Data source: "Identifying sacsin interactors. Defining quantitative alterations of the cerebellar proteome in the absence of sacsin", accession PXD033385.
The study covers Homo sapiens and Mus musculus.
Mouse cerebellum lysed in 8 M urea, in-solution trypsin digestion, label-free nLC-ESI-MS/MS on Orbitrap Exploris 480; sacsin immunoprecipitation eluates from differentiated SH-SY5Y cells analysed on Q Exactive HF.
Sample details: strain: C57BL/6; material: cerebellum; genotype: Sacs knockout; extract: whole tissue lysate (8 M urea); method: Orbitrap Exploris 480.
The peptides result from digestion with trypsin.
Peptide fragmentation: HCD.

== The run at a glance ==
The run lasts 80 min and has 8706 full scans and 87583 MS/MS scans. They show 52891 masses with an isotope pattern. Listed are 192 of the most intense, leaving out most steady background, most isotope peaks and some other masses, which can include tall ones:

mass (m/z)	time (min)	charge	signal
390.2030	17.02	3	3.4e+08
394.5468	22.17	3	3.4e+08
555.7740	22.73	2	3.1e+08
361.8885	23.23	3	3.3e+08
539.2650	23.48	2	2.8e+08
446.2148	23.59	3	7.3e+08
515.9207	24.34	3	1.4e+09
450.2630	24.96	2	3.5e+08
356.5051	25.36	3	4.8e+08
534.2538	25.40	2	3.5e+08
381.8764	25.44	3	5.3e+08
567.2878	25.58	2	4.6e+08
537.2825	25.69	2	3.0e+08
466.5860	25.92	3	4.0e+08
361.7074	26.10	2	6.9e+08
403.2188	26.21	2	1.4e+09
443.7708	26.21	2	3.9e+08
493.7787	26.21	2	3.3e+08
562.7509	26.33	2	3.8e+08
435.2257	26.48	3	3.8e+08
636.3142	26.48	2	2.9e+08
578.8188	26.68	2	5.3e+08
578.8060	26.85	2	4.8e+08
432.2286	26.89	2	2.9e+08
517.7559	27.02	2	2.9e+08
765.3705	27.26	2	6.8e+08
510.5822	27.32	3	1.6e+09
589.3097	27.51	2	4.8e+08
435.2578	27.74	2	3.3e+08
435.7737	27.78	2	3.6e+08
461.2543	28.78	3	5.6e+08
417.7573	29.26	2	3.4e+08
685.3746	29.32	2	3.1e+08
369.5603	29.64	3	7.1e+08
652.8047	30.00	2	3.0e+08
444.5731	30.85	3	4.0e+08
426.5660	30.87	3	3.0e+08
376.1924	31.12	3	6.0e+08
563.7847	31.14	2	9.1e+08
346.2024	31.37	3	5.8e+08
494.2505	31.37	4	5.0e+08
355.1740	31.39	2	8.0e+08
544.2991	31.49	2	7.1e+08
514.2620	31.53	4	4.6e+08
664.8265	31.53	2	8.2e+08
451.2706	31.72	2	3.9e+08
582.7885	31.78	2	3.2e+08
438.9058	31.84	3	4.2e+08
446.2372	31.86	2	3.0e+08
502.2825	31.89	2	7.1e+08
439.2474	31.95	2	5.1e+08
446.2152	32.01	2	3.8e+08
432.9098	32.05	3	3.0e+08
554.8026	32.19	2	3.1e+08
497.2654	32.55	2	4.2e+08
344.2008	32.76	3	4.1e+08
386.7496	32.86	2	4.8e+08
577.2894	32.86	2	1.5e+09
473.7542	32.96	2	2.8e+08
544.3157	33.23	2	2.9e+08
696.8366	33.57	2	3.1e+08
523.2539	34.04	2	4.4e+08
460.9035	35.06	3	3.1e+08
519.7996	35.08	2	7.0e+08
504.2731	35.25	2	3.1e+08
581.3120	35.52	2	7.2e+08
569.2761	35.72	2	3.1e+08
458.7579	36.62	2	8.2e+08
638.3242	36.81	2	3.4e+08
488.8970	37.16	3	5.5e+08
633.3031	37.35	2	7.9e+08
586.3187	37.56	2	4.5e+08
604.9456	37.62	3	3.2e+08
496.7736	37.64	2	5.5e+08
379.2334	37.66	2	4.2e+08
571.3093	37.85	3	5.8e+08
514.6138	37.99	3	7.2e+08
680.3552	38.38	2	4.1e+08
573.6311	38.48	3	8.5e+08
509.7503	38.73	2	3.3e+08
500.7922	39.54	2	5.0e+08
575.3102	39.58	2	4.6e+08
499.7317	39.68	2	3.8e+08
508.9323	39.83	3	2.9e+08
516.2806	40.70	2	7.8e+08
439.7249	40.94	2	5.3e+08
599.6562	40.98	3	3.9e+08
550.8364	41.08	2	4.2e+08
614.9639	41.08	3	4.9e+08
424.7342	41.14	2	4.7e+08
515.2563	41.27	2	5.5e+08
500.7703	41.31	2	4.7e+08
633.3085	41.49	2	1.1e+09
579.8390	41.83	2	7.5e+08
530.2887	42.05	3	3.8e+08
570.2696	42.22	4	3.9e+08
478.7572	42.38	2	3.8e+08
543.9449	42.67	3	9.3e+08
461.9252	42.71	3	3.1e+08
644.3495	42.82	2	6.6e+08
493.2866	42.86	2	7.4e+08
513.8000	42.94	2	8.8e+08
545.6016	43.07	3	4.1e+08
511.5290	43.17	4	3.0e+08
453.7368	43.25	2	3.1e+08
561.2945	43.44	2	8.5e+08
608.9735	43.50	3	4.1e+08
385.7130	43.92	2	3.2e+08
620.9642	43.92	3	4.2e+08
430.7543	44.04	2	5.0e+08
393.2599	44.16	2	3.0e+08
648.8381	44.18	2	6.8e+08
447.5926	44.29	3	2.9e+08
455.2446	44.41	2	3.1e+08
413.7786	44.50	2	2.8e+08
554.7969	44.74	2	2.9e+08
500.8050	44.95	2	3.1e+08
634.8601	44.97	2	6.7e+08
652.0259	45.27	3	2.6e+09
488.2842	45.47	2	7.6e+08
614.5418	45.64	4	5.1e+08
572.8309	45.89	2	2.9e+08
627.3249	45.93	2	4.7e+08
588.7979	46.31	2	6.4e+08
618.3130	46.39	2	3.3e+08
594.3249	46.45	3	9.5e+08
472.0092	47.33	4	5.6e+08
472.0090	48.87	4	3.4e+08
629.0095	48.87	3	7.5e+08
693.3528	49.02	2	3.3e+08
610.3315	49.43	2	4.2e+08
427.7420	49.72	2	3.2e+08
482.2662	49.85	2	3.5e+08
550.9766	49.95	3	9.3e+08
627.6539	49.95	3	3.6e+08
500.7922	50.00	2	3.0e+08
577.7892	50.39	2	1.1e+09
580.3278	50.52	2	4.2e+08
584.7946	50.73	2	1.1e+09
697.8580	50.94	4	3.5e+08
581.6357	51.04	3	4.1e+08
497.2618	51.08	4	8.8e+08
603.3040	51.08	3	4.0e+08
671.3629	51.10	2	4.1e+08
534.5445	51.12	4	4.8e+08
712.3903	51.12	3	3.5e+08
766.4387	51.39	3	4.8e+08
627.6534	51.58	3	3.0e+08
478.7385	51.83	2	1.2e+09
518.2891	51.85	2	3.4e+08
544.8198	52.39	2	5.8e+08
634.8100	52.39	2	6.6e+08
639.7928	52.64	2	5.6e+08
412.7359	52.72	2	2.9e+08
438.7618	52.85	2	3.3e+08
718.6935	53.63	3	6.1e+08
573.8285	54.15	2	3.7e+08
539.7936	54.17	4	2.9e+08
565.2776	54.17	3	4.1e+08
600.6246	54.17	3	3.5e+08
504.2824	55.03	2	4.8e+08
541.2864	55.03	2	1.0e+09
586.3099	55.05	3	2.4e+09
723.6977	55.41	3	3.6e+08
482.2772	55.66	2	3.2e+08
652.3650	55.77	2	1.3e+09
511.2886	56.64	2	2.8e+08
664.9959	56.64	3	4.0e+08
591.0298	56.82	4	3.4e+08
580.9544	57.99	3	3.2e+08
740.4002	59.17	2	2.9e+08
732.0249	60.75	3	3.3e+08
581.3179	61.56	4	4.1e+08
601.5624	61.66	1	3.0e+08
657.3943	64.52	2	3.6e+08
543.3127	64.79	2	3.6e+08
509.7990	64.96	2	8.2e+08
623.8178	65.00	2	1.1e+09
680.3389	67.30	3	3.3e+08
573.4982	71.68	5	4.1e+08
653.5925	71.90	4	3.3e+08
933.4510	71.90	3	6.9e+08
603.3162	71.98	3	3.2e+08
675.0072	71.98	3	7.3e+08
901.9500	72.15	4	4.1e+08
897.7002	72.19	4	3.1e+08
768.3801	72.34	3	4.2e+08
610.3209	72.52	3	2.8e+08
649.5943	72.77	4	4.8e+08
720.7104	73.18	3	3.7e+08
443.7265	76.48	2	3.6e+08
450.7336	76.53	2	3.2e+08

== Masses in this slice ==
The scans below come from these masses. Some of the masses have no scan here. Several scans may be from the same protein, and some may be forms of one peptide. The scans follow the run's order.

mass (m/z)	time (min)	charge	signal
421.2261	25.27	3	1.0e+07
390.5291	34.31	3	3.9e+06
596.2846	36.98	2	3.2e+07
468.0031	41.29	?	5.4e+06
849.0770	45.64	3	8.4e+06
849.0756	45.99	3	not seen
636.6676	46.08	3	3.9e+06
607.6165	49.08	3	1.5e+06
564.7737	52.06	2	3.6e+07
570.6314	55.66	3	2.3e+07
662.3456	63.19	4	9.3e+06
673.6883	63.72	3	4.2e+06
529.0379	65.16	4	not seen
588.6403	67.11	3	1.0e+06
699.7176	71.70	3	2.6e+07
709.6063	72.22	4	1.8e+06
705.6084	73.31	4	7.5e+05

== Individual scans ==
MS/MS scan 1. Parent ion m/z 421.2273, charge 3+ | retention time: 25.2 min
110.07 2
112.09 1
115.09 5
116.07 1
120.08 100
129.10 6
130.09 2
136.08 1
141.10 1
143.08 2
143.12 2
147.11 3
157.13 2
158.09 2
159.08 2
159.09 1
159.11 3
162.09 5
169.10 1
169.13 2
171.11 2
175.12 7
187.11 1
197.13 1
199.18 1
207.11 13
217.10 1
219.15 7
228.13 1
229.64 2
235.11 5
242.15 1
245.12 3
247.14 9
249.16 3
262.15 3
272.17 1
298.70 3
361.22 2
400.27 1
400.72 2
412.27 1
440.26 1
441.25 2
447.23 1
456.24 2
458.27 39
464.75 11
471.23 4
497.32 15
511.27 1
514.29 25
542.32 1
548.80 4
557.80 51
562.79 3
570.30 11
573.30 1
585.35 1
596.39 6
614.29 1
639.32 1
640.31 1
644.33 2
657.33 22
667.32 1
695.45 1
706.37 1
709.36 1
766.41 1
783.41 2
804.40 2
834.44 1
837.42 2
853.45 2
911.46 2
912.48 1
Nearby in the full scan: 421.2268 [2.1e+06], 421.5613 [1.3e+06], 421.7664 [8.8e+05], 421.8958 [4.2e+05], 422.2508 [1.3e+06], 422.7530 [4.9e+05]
Matches: {"FSVQRADPVSR": 0.99}
From: Neurofascin (Nfasc, Q810U3)
Ions assigned:
Imm-R-NH3 112.09
Imm-F 120.08
y1-NH3 158.09
internal SV-CO 159.11
internal SV-H2O 169.10
internal PV-CO 169.13
y1 175.12
internal SV 187.11
internal PV 197.13
a2 207.11
b2-H2O 217.10
internal VQ 228.13
y4++ 229.64
b2 235.11
y2-NH3 245.12
y2 262.15
y3 361.22
y7++ 400.72
y4-H2O 440.26
y4-NH3 441.25
y4 458.27
y8++ 464.75
internal QRAD 471.23
y9++ 514.29
y10-H2O++ 548.80
y10++ 557.80
y5 573.30
y7-NH3 783.41
b7 804.40
y8-NH3 911.46

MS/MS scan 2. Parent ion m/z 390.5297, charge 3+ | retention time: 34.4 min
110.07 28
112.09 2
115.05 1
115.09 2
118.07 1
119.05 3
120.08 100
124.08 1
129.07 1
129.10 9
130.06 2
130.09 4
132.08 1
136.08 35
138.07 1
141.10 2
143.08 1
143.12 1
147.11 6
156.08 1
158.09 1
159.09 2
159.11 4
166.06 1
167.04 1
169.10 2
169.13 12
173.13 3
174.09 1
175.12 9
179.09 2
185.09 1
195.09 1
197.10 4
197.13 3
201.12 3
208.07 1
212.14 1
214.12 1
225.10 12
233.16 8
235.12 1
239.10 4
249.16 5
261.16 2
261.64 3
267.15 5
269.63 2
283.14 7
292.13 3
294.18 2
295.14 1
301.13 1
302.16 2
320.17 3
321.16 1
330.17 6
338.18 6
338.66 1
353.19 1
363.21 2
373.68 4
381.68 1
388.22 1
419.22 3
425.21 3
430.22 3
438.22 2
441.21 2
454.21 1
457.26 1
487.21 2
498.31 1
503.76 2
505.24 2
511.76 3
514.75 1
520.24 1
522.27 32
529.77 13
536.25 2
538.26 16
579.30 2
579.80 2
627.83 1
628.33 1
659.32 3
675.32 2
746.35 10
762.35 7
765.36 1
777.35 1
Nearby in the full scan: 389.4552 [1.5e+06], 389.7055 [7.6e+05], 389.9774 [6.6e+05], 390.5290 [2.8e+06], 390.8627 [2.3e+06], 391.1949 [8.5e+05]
Matches: {"FFLSH[Oxidation]PSYR": 0.30, "FFLSHP[Oxidation]SYR": 0.10, "none of these": 0.60}
Positional isomers that this scan does not fully resolve.
From: Dynamin-1 (Dnm1, P39053), if the peptide is right
Ions assigned for the first candidate:
Imm-H 110.07
Imm-R-NH3 112.09
Imm-F 120.08
Imm-Y 136.08
y1-NH3 158.09
internal LS-CO 173.13
y1 175.12
internal PS 185.09
internal LS 201.12
internal FL-CO 233.16
internal FL 261.16
y4++ 261.64
a2 267.15
b2 295.14
y2-H2O 320.17
y2 338.18
y6++ 381.68
y3 425.21
y7++ 438.22
y4-NH3 505.24
y8++ 511.76
y4 522.27
y5 675.32
y6 762.35

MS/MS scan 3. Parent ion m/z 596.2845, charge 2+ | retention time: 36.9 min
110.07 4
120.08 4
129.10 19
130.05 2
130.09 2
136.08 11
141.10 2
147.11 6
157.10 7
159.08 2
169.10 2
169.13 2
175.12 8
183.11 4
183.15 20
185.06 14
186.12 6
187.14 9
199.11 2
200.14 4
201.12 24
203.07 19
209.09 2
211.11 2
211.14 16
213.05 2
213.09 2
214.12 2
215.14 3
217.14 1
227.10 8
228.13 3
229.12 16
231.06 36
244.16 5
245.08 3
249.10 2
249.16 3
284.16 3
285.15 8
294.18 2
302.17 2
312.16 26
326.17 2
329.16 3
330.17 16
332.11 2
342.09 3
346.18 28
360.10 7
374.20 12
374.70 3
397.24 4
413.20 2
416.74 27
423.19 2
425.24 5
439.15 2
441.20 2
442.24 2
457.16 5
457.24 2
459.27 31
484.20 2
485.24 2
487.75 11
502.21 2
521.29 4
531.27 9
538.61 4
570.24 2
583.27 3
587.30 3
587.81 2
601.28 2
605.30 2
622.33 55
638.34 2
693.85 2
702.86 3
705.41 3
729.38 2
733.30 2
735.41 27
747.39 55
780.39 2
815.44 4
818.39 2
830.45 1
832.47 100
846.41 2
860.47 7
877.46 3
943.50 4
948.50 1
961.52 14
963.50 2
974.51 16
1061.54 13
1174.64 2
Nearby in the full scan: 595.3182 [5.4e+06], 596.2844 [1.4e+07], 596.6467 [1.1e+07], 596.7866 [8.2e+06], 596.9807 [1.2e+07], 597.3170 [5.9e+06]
Matches: {"DDEPLYIGNR": 0.99}
From: Neurofascin (Nfasc, Q810U3)
Ions assigned:
Imm-Y 136.08
y1 175.12
internal PL-CO 183.15
internal EP-CO 199.11
a2 203.07
internal EP-H2O 209.09
internal PL 211.14
b2-H2O 213.05
internal EP 227.10
b2 231.06
internal DE 245.08
internal IGN 285.15
y3-NH3 329.16
a3 332.11
b3-H2O 342.09
y3 346.18
b3 360.10
y7++ 416.74
b4-H2O 439.15
y4-NH3 442.24
b4 457.16
y4 459.27
b5 570.24
y5-NH3 605.30
y5 622.33
b6 733.30
y6 735.41
y7-NH3 815.44
y7 832.47
y8-H2O 943.50
y8 961.52
Another precursor seems to contribute: DLTIPESSTVK [z=2] - y1 147.11, b2 229.12, b3 330.17, y5 521.29, y7 747.39, y8 860.47

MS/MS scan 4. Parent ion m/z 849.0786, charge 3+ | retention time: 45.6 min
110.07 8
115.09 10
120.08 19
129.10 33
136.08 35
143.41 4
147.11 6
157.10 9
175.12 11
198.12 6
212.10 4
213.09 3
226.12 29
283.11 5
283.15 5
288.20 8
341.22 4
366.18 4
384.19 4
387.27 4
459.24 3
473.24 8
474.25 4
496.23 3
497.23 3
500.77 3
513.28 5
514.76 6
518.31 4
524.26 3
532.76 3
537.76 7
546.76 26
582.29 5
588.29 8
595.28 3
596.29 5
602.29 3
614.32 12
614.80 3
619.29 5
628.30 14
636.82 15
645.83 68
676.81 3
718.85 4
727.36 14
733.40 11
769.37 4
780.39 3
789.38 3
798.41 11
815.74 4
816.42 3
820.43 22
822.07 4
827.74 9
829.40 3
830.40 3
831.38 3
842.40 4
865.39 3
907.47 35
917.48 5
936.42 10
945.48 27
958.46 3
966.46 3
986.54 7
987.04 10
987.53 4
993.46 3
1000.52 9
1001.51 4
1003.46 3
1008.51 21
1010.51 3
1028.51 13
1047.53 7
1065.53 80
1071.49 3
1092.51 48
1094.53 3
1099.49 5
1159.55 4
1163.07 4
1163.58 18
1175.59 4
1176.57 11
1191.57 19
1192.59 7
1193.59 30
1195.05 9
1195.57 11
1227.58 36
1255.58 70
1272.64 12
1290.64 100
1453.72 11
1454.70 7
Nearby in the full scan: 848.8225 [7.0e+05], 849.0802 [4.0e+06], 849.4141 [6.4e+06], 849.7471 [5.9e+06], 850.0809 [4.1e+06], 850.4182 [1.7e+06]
Matches: {"GVAERTPSFM[Oxidation]YPQGTSSSQMVLR": 0.99}
From: Neurofascin (Nfasc, Q810U3)
Ions assigned:
Imm-F 120.08
a2 129.10
Imm-Y 136.08
b2 157.10
y1 175.12
internal PQ-CO 198.12
internal PQ 226.12
y2 288.20
internal PQGT 384.19
y3 387.27
b9++ 473.24
b5 513.28
y4 518.31
y10-H2O++ 524.26
b10-H2O++ 537.76
b10++ 546.76
y11-H2O++ 588.29
b6 614.32
b11-H2O++ 619.29
b11++ 628.30
y12-H2O++ 636.82
y12++ 645.83
b12++ 676.81
y13-NH3++ 718.85
y13++ 727.36
y6 733.40
b14++ 769.37
b8-H2O 780.39
b8 798.41
y7 820.43
prec-CH4SO+++ 827.74
y15-H2O++ 865.39
y8 907.47
a9 917.48
b9 945.48
y17++ 966.46
y9 1008.51
b10-CH4SO 1028.51
y10-H2O 1047.53
y10 1065.53
b10 1092.51
y20++ 1159.55
y21-CH4SO++ 1163.07
y11-H2O 1175.59
y11-NH3 1176.57
b11-CH4SO 1191.57
y11 1193.59
y21++ 1195.05
a11 1227.58
b11 1255.58
y12-H2O 1272.64
y12 1290.64
y13 1453.72

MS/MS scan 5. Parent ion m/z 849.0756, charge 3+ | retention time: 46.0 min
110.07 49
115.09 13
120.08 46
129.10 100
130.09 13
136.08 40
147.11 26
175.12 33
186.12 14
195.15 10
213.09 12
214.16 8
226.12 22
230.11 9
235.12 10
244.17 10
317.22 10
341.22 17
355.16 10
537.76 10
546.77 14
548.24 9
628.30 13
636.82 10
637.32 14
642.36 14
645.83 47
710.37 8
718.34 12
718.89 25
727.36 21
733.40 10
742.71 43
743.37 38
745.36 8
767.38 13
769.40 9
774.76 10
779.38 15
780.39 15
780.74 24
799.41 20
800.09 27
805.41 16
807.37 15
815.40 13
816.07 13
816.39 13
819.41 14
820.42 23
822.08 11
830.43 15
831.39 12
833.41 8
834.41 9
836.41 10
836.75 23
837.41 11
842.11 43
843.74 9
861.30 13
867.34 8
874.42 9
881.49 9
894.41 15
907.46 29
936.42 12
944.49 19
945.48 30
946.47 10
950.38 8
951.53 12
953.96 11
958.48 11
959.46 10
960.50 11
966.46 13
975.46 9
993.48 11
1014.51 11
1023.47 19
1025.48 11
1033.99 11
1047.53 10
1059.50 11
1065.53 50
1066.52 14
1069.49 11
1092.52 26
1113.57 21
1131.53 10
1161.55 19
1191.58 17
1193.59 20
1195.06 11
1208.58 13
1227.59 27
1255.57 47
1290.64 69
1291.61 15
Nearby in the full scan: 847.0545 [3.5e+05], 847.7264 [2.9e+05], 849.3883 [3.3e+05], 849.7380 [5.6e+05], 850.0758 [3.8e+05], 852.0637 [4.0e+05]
Same precursor as scan 4 and at about the same time. Shared peaks include scan 4's y8, y10, y11, y12, y12++, y13++, y17++ and y21++.
Matches: {"GVAERTPSFM[Oxidation]YPQGTSSSQMVLR": 0.99}
From: Neurofascin (Nfasc, Q810U3)
Ions assigned:
Imm-F 120.08
a2 129.10
Imm-Y 136.08
y1 175.12
b10-H2O++ 537.76
b10++ 546.77
b11++ 628.30
y12-H2O++ 636.82
y12-NH3++ 637.32
y12++ 645.83
y13-H2O++ 718.34
y13++ 727.36
y6 733.40
b8-H2O 780.39
y7 820.42
y15++ 874.42
y8 907.46
b9 945.48
y17++ 966.46
y10-H2O 1047.53
y10 1065.53
b10 1092.52
b11-CH4SO 1191.58
y11 1193.59
y21++ 1195.06
b11 1255.57
y12 1290.64

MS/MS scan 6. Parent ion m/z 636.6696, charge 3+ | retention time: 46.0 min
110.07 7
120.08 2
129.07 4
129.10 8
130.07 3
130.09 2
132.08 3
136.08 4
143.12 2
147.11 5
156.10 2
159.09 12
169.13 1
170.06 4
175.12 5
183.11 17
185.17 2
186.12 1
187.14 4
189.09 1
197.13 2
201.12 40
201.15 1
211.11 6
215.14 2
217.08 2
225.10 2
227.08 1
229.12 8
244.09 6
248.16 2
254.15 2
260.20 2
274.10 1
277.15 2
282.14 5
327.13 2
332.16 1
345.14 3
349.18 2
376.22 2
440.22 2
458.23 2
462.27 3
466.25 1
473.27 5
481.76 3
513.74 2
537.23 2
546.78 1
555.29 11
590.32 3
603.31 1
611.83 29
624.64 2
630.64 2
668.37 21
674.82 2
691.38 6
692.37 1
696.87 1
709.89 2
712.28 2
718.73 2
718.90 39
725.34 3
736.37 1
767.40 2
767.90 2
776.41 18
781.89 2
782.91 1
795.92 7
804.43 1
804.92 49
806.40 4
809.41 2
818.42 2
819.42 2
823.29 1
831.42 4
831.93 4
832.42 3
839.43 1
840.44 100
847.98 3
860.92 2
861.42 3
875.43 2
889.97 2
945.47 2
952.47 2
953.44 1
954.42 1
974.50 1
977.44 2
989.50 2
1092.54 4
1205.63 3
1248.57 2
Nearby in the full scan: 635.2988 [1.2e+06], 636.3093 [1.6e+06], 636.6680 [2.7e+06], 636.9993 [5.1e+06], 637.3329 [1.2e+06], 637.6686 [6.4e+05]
Matches: {"EVAGDTIIFRDTQISSR": 0.90}
From: Neurofascin (Nfasc, Q810U3)
Ions assigned:
Imm-F 120.08
internal AG 129.07
y1 175.12
internal TI-CO 187.14
internal DT-CO 189.09
internal TI-H2O 197.13
a2 201.12
b2-H2O 211.11
internal TI 215.14
internal DT 217.08
b2 229.12
internal AGD 244.09
internal GDT 274.10
b3-H2O 282.14
y3-NH3 332.16
y3 349.18
internal DTQI 458.23
y4 462.27
y8++ 481.76
y9-NH3++ 546.78
y9++ 555.29
y5 590.32
y10++ 611.83
y11++ 668.37
y6 691.38
y12-H2O++ 709.89
y12++ 718.90
y13-H2O++ 767.40
y13-NH3++ 767.90
y13++ 776.41
y14-H2O++ 795.92
y14++ 804.92
y7 806.40
y15-H2O++ 831.42
y15-NH3++ 831.93
y15++ 840.44
y16++ 889.97
y8-NH3 945.47
y9-NH3 1092.54
y10-NH3 1205.63

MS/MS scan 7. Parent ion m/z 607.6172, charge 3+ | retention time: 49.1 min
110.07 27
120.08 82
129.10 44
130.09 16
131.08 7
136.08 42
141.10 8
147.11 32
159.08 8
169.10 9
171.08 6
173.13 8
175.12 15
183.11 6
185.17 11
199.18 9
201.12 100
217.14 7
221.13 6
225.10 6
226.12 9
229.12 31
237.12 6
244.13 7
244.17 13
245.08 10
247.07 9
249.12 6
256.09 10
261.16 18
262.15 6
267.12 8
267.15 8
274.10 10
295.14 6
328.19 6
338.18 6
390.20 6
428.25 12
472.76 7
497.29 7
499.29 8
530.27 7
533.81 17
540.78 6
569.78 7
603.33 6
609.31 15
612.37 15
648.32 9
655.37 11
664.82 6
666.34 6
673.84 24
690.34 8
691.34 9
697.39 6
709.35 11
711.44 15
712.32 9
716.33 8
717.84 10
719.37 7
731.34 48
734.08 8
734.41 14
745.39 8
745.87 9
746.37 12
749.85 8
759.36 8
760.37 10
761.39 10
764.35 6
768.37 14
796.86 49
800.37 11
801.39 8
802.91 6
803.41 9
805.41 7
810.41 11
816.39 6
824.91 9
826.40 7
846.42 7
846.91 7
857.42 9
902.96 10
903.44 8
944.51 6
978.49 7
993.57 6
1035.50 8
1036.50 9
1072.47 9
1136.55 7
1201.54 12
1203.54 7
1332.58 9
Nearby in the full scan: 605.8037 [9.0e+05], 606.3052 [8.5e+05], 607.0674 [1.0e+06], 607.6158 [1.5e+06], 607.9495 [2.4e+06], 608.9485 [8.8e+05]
Matches: {"DLMDEGTDARDVLENK": 0.99}
From: Dynamin-1 (Dnm1, P39053) (or a close relative)
Ions assigned:
y1-H2O 129.10
y1-NH3 130.09
y2++ 131.08
y1 147.11
a2 201.12
b2 229.12
y2-NH3 244.13
internal GTD-H2O 256.09
y2 261.16
internal GTD 274.10
y3 390.20
y8++ 472.76
y9++ 530.27
y11++ 609.31
y12-H2O++ 664.82
y12++ 673.84
b13++ 716.33
y13++ 731.34
y14++ 796.86
y8 944.51

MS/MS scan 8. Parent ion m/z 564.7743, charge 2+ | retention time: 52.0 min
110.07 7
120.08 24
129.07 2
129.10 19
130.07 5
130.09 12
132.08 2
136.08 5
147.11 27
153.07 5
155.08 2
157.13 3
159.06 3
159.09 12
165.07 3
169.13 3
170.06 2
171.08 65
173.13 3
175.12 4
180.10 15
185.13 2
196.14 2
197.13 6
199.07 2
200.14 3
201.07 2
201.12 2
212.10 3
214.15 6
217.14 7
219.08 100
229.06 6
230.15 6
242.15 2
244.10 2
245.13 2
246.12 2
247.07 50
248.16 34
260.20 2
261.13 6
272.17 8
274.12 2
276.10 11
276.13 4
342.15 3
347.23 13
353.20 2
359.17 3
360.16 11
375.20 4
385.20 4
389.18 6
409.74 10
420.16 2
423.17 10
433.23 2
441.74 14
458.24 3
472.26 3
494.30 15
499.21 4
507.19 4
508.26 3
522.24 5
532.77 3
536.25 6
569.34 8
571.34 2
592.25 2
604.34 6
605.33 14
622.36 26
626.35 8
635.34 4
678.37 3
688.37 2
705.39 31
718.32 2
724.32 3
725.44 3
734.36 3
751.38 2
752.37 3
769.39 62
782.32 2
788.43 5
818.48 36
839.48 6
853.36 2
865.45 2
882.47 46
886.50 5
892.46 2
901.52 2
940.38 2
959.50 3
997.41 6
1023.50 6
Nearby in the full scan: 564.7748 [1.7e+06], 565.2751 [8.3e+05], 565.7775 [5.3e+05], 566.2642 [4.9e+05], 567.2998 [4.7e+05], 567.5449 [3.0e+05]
Matches: {"DMLM[Oxidation]QFVTK": 0.99}
From: Dynamin-1 (Dnm1, P39053)
Ions assigned:
Imm-F 120.08
y1-H2O 129.10
y1-NH3 130.09
y1 147.11
internal VT-CO 173.13
internal VT 201.12
internal ML-CO 217.14
a2 219.08
b2-H2O 229.06
y2-H2O 230.15
internal ML 245.13
b2 247.07
y2 248.16
internal LM[Oxidation] 261.13
internal M[Oxidation]Q 276.10
internal QF 276.13
b3-H2O 342.15
y3 347.23
y6-CH4SO++ 353.20
b3 360.16
internal QFV 375.20
y6++ 385.20
internal LM[Oxidation]Q 389.18
y7-CH4SO++ 409.74
internal M[Oxidation]QF 423.17
y7-NH3++ 433.23
y7++ 441.74
internal M[Oxidation]QFV 522.24
prec-CH4SO++ 532.77
internal LM[Oxidation]QF 536.25
y5-H2O 604.34
y5-NH3 605.33
y5 622.36
y6-CH4SO 705.39
b6-CH4SO 718.32
y6-H2O 751.38
y6-NH3 752.37
y6 769.39
b6 782.32
y7-CH4SO 818.48
y7-NH3 865.45
y7 882.47

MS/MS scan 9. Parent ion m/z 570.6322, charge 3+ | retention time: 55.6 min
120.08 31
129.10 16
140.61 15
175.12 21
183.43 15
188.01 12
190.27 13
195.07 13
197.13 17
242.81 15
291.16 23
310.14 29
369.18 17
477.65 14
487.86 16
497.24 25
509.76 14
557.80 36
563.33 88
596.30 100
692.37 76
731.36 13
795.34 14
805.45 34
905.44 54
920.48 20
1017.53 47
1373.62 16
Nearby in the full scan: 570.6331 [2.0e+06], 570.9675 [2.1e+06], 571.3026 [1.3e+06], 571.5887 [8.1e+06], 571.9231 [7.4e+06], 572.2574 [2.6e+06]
Matches: {"VPVGDQPPDIEFQIR": 0.99}
From: Dynamin-1 (Dnm1, P39053)
Ions assigned:
Imm-F 120.08
y1 175.12
b2 197.13
internal PPD 310.14
internal PVGD 369.18
y9++ 557.80
y4 563.33
b6 596.30
y5 692.37
y6 805.45
b9 905.44
y7 920.48
y8 1017.53

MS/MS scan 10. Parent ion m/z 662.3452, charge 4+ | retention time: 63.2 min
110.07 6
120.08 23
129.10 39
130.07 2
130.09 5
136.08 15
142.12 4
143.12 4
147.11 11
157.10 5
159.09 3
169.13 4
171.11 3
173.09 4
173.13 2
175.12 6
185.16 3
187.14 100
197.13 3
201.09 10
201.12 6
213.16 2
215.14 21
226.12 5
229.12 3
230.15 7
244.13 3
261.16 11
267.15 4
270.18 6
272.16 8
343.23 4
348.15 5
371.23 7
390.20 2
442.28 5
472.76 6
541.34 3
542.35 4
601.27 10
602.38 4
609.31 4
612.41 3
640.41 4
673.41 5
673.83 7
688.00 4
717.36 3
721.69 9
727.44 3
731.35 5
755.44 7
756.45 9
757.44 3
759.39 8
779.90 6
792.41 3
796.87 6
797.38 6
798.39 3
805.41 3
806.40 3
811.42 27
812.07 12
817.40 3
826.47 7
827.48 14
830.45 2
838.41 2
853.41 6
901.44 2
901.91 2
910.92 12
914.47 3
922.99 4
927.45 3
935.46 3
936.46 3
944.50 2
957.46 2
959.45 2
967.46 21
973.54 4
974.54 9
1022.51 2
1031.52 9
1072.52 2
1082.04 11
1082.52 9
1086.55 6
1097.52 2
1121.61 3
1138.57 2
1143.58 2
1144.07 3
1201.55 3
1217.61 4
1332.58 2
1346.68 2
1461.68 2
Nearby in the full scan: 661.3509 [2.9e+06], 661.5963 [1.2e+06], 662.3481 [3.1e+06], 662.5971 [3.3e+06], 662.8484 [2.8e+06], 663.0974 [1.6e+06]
Against scan 7, the neutral mass is about 825.52 Da heavier. Recurring here: scan 7's y2, y3, y8, y8++, y11++, y12++, y13++ and y14++.
Matches: {"TIGVITKLDLMDEGTDARDVLENK": 0.99}
From: Dynamin-1 (Dnm1, P39053) (or a close relative)
Ions assigned:
y1-H2O 129.10
y1-NH3 130.09
internal IG-CO 143.12
y1 147.11
internal GV 157.10
internal IG 171.11
internal VI-CO 185.16
a2 187.14
b2-H2O 197.13
internal LD-CO 201.12
internal VI 213.16
b2 215.14
internal LD 229.12
internal TK 230.15
y2-NH3 244.13
y2 261.16
internal IGV 270.18
b3 272.16
a4 343.23
b4 371.23
y3 390.20
y8++ 472.76
y11++ 609.31
y12++ 673.83
y18+++ 688.00
y19+++ 721.69
y13++ 731.35
y20+++ 759.39
y21+++ 792.41
y14++ 796.87
y22+++ 811.42
y15++ 853.41
y16-H2O++ 901.91
y16++ 910.92
y8 944.50
y17++ 967.46
y18-H2O++ 1022.51
y18++ 1031.52
y19++ 1082.04
y20++ 1138.57
y10-NH3 1143.58
y11 1217.61
y12 1346.68
y13 1461.68

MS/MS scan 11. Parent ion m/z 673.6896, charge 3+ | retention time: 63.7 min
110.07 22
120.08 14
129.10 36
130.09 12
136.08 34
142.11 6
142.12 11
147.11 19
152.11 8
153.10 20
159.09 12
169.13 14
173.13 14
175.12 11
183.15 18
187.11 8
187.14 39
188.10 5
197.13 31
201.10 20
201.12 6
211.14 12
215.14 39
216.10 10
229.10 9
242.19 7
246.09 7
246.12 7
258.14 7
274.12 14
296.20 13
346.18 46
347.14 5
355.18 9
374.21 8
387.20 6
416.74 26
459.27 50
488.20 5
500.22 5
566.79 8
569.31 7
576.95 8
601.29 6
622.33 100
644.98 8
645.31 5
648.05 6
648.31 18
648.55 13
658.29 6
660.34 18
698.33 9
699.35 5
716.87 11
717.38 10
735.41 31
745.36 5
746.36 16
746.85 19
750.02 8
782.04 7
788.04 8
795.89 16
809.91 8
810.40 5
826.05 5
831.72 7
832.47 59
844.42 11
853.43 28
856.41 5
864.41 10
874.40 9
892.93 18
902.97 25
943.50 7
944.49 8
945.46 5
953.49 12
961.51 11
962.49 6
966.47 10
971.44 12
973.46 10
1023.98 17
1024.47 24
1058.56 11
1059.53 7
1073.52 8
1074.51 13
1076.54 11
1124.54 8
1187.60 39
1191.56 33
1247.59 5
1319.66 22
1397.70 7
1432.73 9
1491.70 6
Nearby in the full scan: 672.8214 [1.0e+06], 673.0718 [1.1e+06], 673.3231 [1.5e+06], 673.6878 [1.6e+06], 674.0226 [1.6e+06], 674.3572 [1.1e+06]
Relative to scan 3, the neutral mass is about 827.49 Da heavier. Recurring here: that scan's y1, y3, y4, y5, y6, y7, y7++ and y8. Shifted by that mass: that scan's b2 to 1058.56 (b9 here), b3 to 1187.60 (b10 here).
Matches: {"LTVSWLKDDEPLYIGNR": 0.99}
From: Neurofascin (Nfasc, Q810U3)
Ions assigned:
Imm-Y 136.08
Imm-W 159.09
internal TV-CO 173.13
y1 175.12
internal PL-CO 183.15
internal VS 187.11
a2 187.14
b2-H2O 197.13
internal TV 201.12
internal PL 211.14
b2 215.14
internal LK 242.19
internal SW-CO 246.12
internal SW 274.12
b3-H2O 296.20
y3 346.18
internal PLY 374.21
internal SWL 387.20
y7++ 416.74
y4 459.27
internal KDDE 488.20
b5-H2O 569.31
y5 622.33
y11++ 660.34
y12++ 716.87
y6 735.41
y13++ 809.91
y7 832.47
y14-H2O++ 844.42
y14++ 853.43
y15++ 902.97
y8-H2O 943.50
y8-NH3 944.49
y16++ 953.49
y8 961.51
b9 1058.56
y9 1076.54
b10 1187.60
y10 1191.56
y11 1319.66
y12 1432.73

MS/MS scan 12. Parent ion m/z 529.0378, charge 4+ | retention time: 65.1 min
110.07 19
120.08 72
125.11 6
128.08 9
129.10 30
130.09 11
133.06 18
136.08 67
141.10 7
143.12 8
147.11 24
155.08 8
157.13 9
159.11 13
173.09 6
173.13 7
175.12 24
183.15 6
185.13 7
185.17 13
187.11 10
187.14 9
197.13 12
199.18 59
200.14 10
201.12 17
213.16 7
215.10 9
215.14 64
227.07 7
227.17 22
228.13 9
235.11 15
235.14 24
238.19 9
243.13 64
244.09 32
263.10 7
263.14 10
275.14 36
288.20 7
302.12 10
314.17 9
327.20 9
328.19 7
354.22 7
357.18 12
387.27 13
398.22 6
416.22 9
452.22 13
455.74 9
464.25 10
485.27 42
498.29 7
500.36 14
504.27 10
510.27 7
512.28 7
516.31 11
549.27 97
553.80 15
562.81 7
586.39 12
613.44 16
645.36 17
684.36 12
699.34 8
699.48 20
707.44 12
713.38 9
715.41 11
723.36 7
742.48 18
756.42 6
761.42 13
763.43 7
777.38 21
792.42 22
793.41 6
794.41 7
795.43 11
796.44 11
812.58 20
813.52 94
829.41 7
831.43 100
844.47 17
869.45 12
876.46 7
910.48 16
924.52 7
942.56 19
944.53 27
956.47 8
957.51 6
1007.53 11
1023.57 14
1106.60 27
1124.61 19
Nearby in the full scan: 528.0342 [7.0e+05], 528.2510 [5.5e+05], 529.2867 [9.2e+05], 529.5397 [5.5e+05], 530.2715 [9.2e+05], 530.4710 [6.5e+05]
Matches: {"VYSPHVLNLTLVDLPGM[Oxidation]TK": 0.99}
From: Dynamin-1 (Dnm1, P39053)
Ions assigned:
Imm-H 110.07
y1-H2O 129.10
y1-NH3 130.09
Imm-Y 136.08
y1 147.11
a2 235.14
b2 263.14
y5++ 275.14
internal PGM[Oxidation] 302.12
internal VLN 327.20
internal LVD 328.19
y4 452.22
b8++ 455.74
y5-CH4SO 485.27
y18++++ 504.27
b9++ 512.28
y5 549.27
b10-H2O++ 553.80
b10++ 562.81
y7-CH4SO 713.38
y14-H2O++ 756.42
y7 777.38
b7 796.44
y8 876.46
b8 910.48
y18++ 1007.53
b9 1023.57
b10-H2O 1106.60
b10 1124.61

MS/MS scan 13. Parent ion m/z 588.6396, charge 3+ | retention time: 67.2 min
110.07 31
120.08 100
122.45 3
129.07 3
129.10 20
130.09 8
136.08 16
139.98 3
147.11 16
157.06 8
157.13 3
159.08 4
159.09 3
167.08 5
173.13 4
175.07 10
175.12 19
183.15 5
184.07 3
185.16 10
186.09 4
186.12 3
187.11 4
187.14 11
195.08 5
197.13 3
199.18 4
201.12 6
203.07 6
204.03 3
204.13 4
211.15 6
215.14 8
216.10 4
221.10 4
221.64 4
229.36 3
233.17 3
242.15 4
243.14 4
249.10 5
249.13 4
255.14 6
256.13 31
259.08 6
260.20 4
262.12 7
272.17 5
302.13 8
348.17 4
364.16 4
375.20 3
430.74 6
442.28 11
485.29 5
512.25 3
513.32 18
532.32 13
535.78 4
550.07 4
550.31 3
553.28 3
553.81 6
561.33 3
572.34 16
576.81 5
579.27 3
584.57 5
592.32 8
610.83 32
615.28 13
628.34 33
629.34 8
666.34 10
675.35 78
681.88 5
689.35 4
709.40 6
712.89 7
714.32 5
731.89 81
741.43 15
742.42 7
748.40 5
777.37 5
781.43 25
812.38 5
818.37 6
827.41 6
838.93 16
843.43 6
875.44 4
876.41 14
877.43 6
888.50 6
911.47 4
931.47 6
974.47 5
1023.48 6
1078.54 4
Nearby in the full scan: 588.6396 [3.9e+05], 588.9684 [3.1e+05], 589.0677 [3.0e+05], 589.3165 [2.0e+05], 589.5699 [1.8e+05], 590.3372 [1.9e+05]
Matches: {"SS[Formyl]VLENFVGRDFLPR": 0.70, "S[Formyl]SVLENFVGRDFLPR": 0.20, "none of these": 0.10}
Positional isomers that this scan does not fully resolve.
From: Dynamin-1 (Dnm1, P39053) (or a close relative)
Ions assigned for the first candidate:
Imm-F 120.08
a2 175.07
y1 175.12
internal LP-CO 183.15
b2 203.07
internal LP 211.15
internal LE-CO 215.14
internal LE 243.14
y2-NH3 255.14
internal NF 262.12
y2 272.17
b3 302.13
y7++ 430.74
y4 532.32
y9++ 553.81
y10++ 610.83
y5-H2O 629.34
y11-H2O++ 666.34
y11++ 675.35
y12++ 731.89
y13++ 781.43
y14++ 838.93

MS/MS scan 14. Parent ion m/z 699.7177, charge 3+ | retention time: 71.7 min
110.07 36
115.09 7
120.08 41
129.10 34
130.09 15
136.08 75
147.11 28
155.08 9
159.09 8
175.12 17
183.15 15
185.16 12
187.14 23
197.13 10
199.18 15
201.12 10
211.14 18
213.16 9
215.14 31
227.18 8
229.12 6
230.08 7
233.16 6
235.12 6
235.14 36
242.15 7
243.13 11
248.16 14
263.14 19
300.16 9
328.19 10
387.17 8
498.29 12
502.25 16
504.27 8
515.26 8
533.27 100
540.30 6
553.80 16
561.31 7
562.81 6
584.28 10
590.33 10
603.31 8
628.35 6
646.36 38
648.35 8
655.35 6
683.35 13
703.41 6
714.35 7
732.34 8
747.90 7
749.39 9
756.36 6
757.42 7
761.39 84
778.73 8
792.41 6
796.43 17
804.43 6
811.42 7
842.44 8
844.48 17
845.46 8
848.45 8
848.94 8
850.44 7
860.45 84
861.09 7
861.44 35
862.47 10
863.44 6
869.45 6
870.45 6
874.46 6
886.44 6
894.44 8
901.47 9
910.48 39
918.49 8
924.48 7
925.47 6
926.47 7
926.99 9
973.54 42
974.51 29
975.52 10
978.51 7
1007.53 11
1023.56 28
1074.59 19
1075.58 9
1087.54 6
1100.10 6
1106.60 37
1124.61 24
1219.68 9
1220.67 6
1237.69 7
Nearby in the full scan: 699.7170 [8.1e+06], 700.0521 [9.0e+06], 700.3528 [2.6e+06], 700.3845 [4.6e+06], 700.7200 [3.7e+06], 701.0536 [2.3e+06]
Against scan 12, this peptide measures about 15.99 Da lighter. Shared peaks include that scan's b2, b7, b8, b9, b10, b10++ and y1. Moved by the same mass: scan 12's y5 to 533.27, y7 to 761.39, y8 to 860.45.
Matches: {"VYSPHVLNLTLVDLPGMTK": 0.99}
From: Dynamin-1 (Dnm1, P39053)
Ions assigned:
Imm-H 110.07
y1-H2O 129.10
y1-NH3 130.09
Imm-Y 136.08
y1 147.11
internal PG 155.08
internal LP-CO 183.15
internal VL-CO 185.16
internal LT-CO 187.14
internal LT-H2O 197.13
internal DL-CO 201.12
internal LP 211.14
internal VL 213.16
internal LT 215.14
internal DL 229.12
internal PH 235.12
a2 235.14
y2 248.16
b2 263.14
internal LVD 328.19
internal PGMT 387.17
y5-H2O 515.26
y5 533.27
b10-H2O++ 553.80
b10++ 562.81
b5 584.28
y6-H2O 628.35
y6 646.36
b6 683.35
y7 761.39
b7 796.43
y8-H2O 842.44
y8 860.45
b8 910.48
y9 973.54
b9 1023.56
y10 1074.59
b10-H2O 1106.60
b10 1124.61
b11-H2O 1219.68
b11-NH3 1220.67
b11 1237.69

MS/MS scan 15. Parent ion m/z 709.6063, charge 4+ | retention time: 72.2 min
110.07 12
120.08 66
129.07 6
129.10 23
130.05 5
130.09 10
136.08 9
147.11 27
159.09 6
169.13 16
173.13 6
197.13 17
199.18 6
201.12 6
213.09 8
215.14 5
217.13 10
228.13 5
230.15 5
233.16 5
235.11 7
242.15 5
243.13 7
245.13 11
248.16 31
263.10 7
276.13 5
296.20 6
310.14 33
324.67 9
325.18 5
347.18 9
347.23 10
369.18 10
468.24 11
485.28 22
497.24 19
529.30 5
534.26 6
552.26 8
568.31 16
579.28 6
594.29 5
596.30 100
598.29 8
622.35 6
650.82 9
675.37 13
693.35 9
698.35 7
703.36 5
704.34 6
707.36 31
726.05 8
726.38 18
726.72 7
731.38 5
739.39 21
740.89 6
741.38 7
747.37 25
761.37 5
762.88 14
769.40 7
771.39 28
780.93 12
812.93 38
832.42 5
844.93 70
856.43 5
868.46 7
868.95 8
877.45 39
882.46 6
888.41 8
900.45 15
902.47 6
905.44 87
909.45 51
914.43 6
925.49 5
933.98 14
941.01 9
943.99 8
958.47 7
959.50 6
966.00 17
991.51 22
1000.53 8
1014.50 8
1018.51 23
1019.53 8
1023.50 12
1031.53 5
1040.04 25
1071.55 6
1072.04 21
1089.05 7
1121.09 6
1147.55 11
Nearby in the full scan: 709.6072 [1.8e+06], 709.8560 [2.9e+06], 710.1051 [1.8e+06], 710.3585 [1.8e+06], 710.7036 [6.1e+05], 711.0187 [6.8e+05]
Against scan 8, this peptide measures about 1706.86 Da heavier. The peaks in common include scan 8's y1, y2, y3, y5, y6 and y7.
Matches: {"VPVGDQPPDIEFQIRDM[Oxidation]LM[Oxidation]QFVTK": 0.98}
From: Dynamin-1 (Dnm1, P39053)
Ions assigned:
Imm-F 120.08
y1-H2O 129.10
y1-NH3 130.09
y1 147.11
a2 169.13
internal VT-CO 173.13
b2 197.13
internal VT 201.12
internal PD 213.09
internal IE-CO 215.14
y2-H2O 230.15
internal QI 242.15
internal IE 243.13
y2 248.16
internal FQ 276.13
b3 296.20
internal PPD 310.14
y3 347.23
internal PVGD 369.18
b5 468.24
internal PVGDQ 497.24
a6 568.31
b6-NH3 579.28
b6 596.30
y5 622.35
y10++ 650.82
y11-CH4SO++ 675.37
b7 693.35
y11-H2O++ 698.35
y11++ 707.36
y12-CH4SO++ 739.39
y18+++ 747.37
y12-NH3++ 762.88
y6 769.40
y12++ 771.39
y13-CH4SO++ 812.93
y13++ 844.93
y14-CH4SO++ 877.45
y7 882.46
b9-NH3 888.41
y14-H2O++ 900.45
b9 905.44
y14++ 909.45
y15++ 966.00
y16-CH4SO++ 991.51
y16-H2O++ 1014.50
b10 1018.51
y16++ 1023.50
y17++ 1072.04
b11 1147.55

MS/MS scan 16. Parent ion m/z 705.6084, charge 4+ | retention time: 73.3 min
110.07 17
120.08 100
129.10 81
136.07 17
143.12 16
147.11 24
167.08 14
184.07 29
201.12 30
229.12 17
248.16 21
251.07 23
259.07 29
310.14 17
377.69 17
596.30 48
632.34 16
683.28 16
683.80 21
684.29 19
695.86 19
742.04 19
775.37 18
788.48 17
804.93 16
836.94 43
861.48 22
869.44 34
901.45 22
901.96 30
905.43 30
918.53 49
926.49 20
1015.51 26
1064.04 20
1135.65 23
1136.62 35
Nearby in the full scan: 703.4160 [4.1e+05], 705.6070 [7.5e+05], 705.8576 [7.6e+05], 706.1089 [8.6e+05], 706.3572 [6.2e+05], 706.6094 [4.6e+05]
Against scan 15, the neutral mass is about 15.99 Da lighter. Recurring here: that scan's b6, b9, y1 and y2. Moved by the same mass, divided by the ion's charge: that scan's y13++ to 836.94, y14++ to 901.45, y16++ to 1015.51, y17++ to 1064.04, y18+++ to 742.04.
Matches: {"VPVGDQPPDIEFQIRDMLM[Oxidation]QFVTK": 0.55, "VPVGDQPPDIEFQIRDM[Oxidation]LMQFVTK": 0.30}
Positional isomers that this scan does not fully resolve.
From: Dynamin-1 (Dnm1, P39053)
Ions assigned for the first candidate:
Imm-F 120.08
y1-H2O 129.10
y1 147.11
y2 248.16
internal PPD 310.14
b6 596.30
y18+++ 742.04
y13-CH4SO++ 804.93
y13++ 836.94
y14++ 901.45
y14++ isotope 901.96
b9 905.43
y16++ 1015.51
y17++ 1064.04

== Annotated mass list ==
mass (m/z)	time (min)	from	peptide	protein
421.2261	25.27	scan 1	FSVQRADPVSR	Nfasc
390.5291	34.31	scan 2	FFLSH[Oxidation]PSYR (only a guess)	Dnm1, if the peptide is right
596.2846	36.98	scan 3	DDEPLYIGNR	Nfasc
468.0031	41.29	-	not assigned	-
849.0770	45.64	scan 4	GVAERTPSFM[Oxidation]YPQGTSSSQMVLR	Nfasc
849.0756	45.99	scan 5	GVAERTPSFM[Oxidation]YPQGTSSSQMVLR	Nfasc
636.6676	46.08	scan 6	EVAGDTIIFRDTQISSR	Nfasc
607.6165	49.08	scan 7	DLMDEGTDARDVLENK	Dnm1 (or a close relative)
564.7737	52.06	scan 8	DMLM[Oxidation]QFVTK	Dnm1
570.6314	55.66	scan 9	VPVGDQPPDIEFQIR	Dnm1
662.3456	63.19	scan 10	TIGVITKLDLMDEGTDARDVLENK	Dnm1 (or a close relative)
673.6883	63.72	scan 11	LTVSWLKDDEPLYIGNR	Nfasc
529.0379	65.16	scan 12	VYSPHVLNLTLVDLPGM[Oxidation]TK	Dnm1
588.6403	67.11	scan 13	SS[Formyl]VLENFVGRDFLPR (site uncertain)	Dnm1 (or a close relative)
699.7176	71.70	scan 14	VYSPHVLNLTLVDLPGMTK	Dnm1
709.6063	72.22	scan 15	VPVGDQPPDIEFQIRDM[Oxidation]LM[Oxidation]QFVTK	Dnm1
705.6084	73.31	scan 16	VPVGDQPPDIEFQIRDMLM[Oxidation]QFVTK (site uncertain)	Dnm1

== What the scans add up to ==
- Scans 1, 3, 4, 5, 6 and 11: 5 peptides of Neurofascin (Nfasc, Q810U3). These scans cover residues 238-260, 387-403, 553-569 and 885-895 of its 1240 residues.
- Scans 7, 8, 9, 10, 12, 13, 14, 15 and 16: 7 peptides of Dynamin-1 (Dnm1, P39053). These scans cover residues 45-59, 124-166 and 200-223 of its 867 residues. 3 of the peptides could also come from a close relative. Scan 2 may belong here too.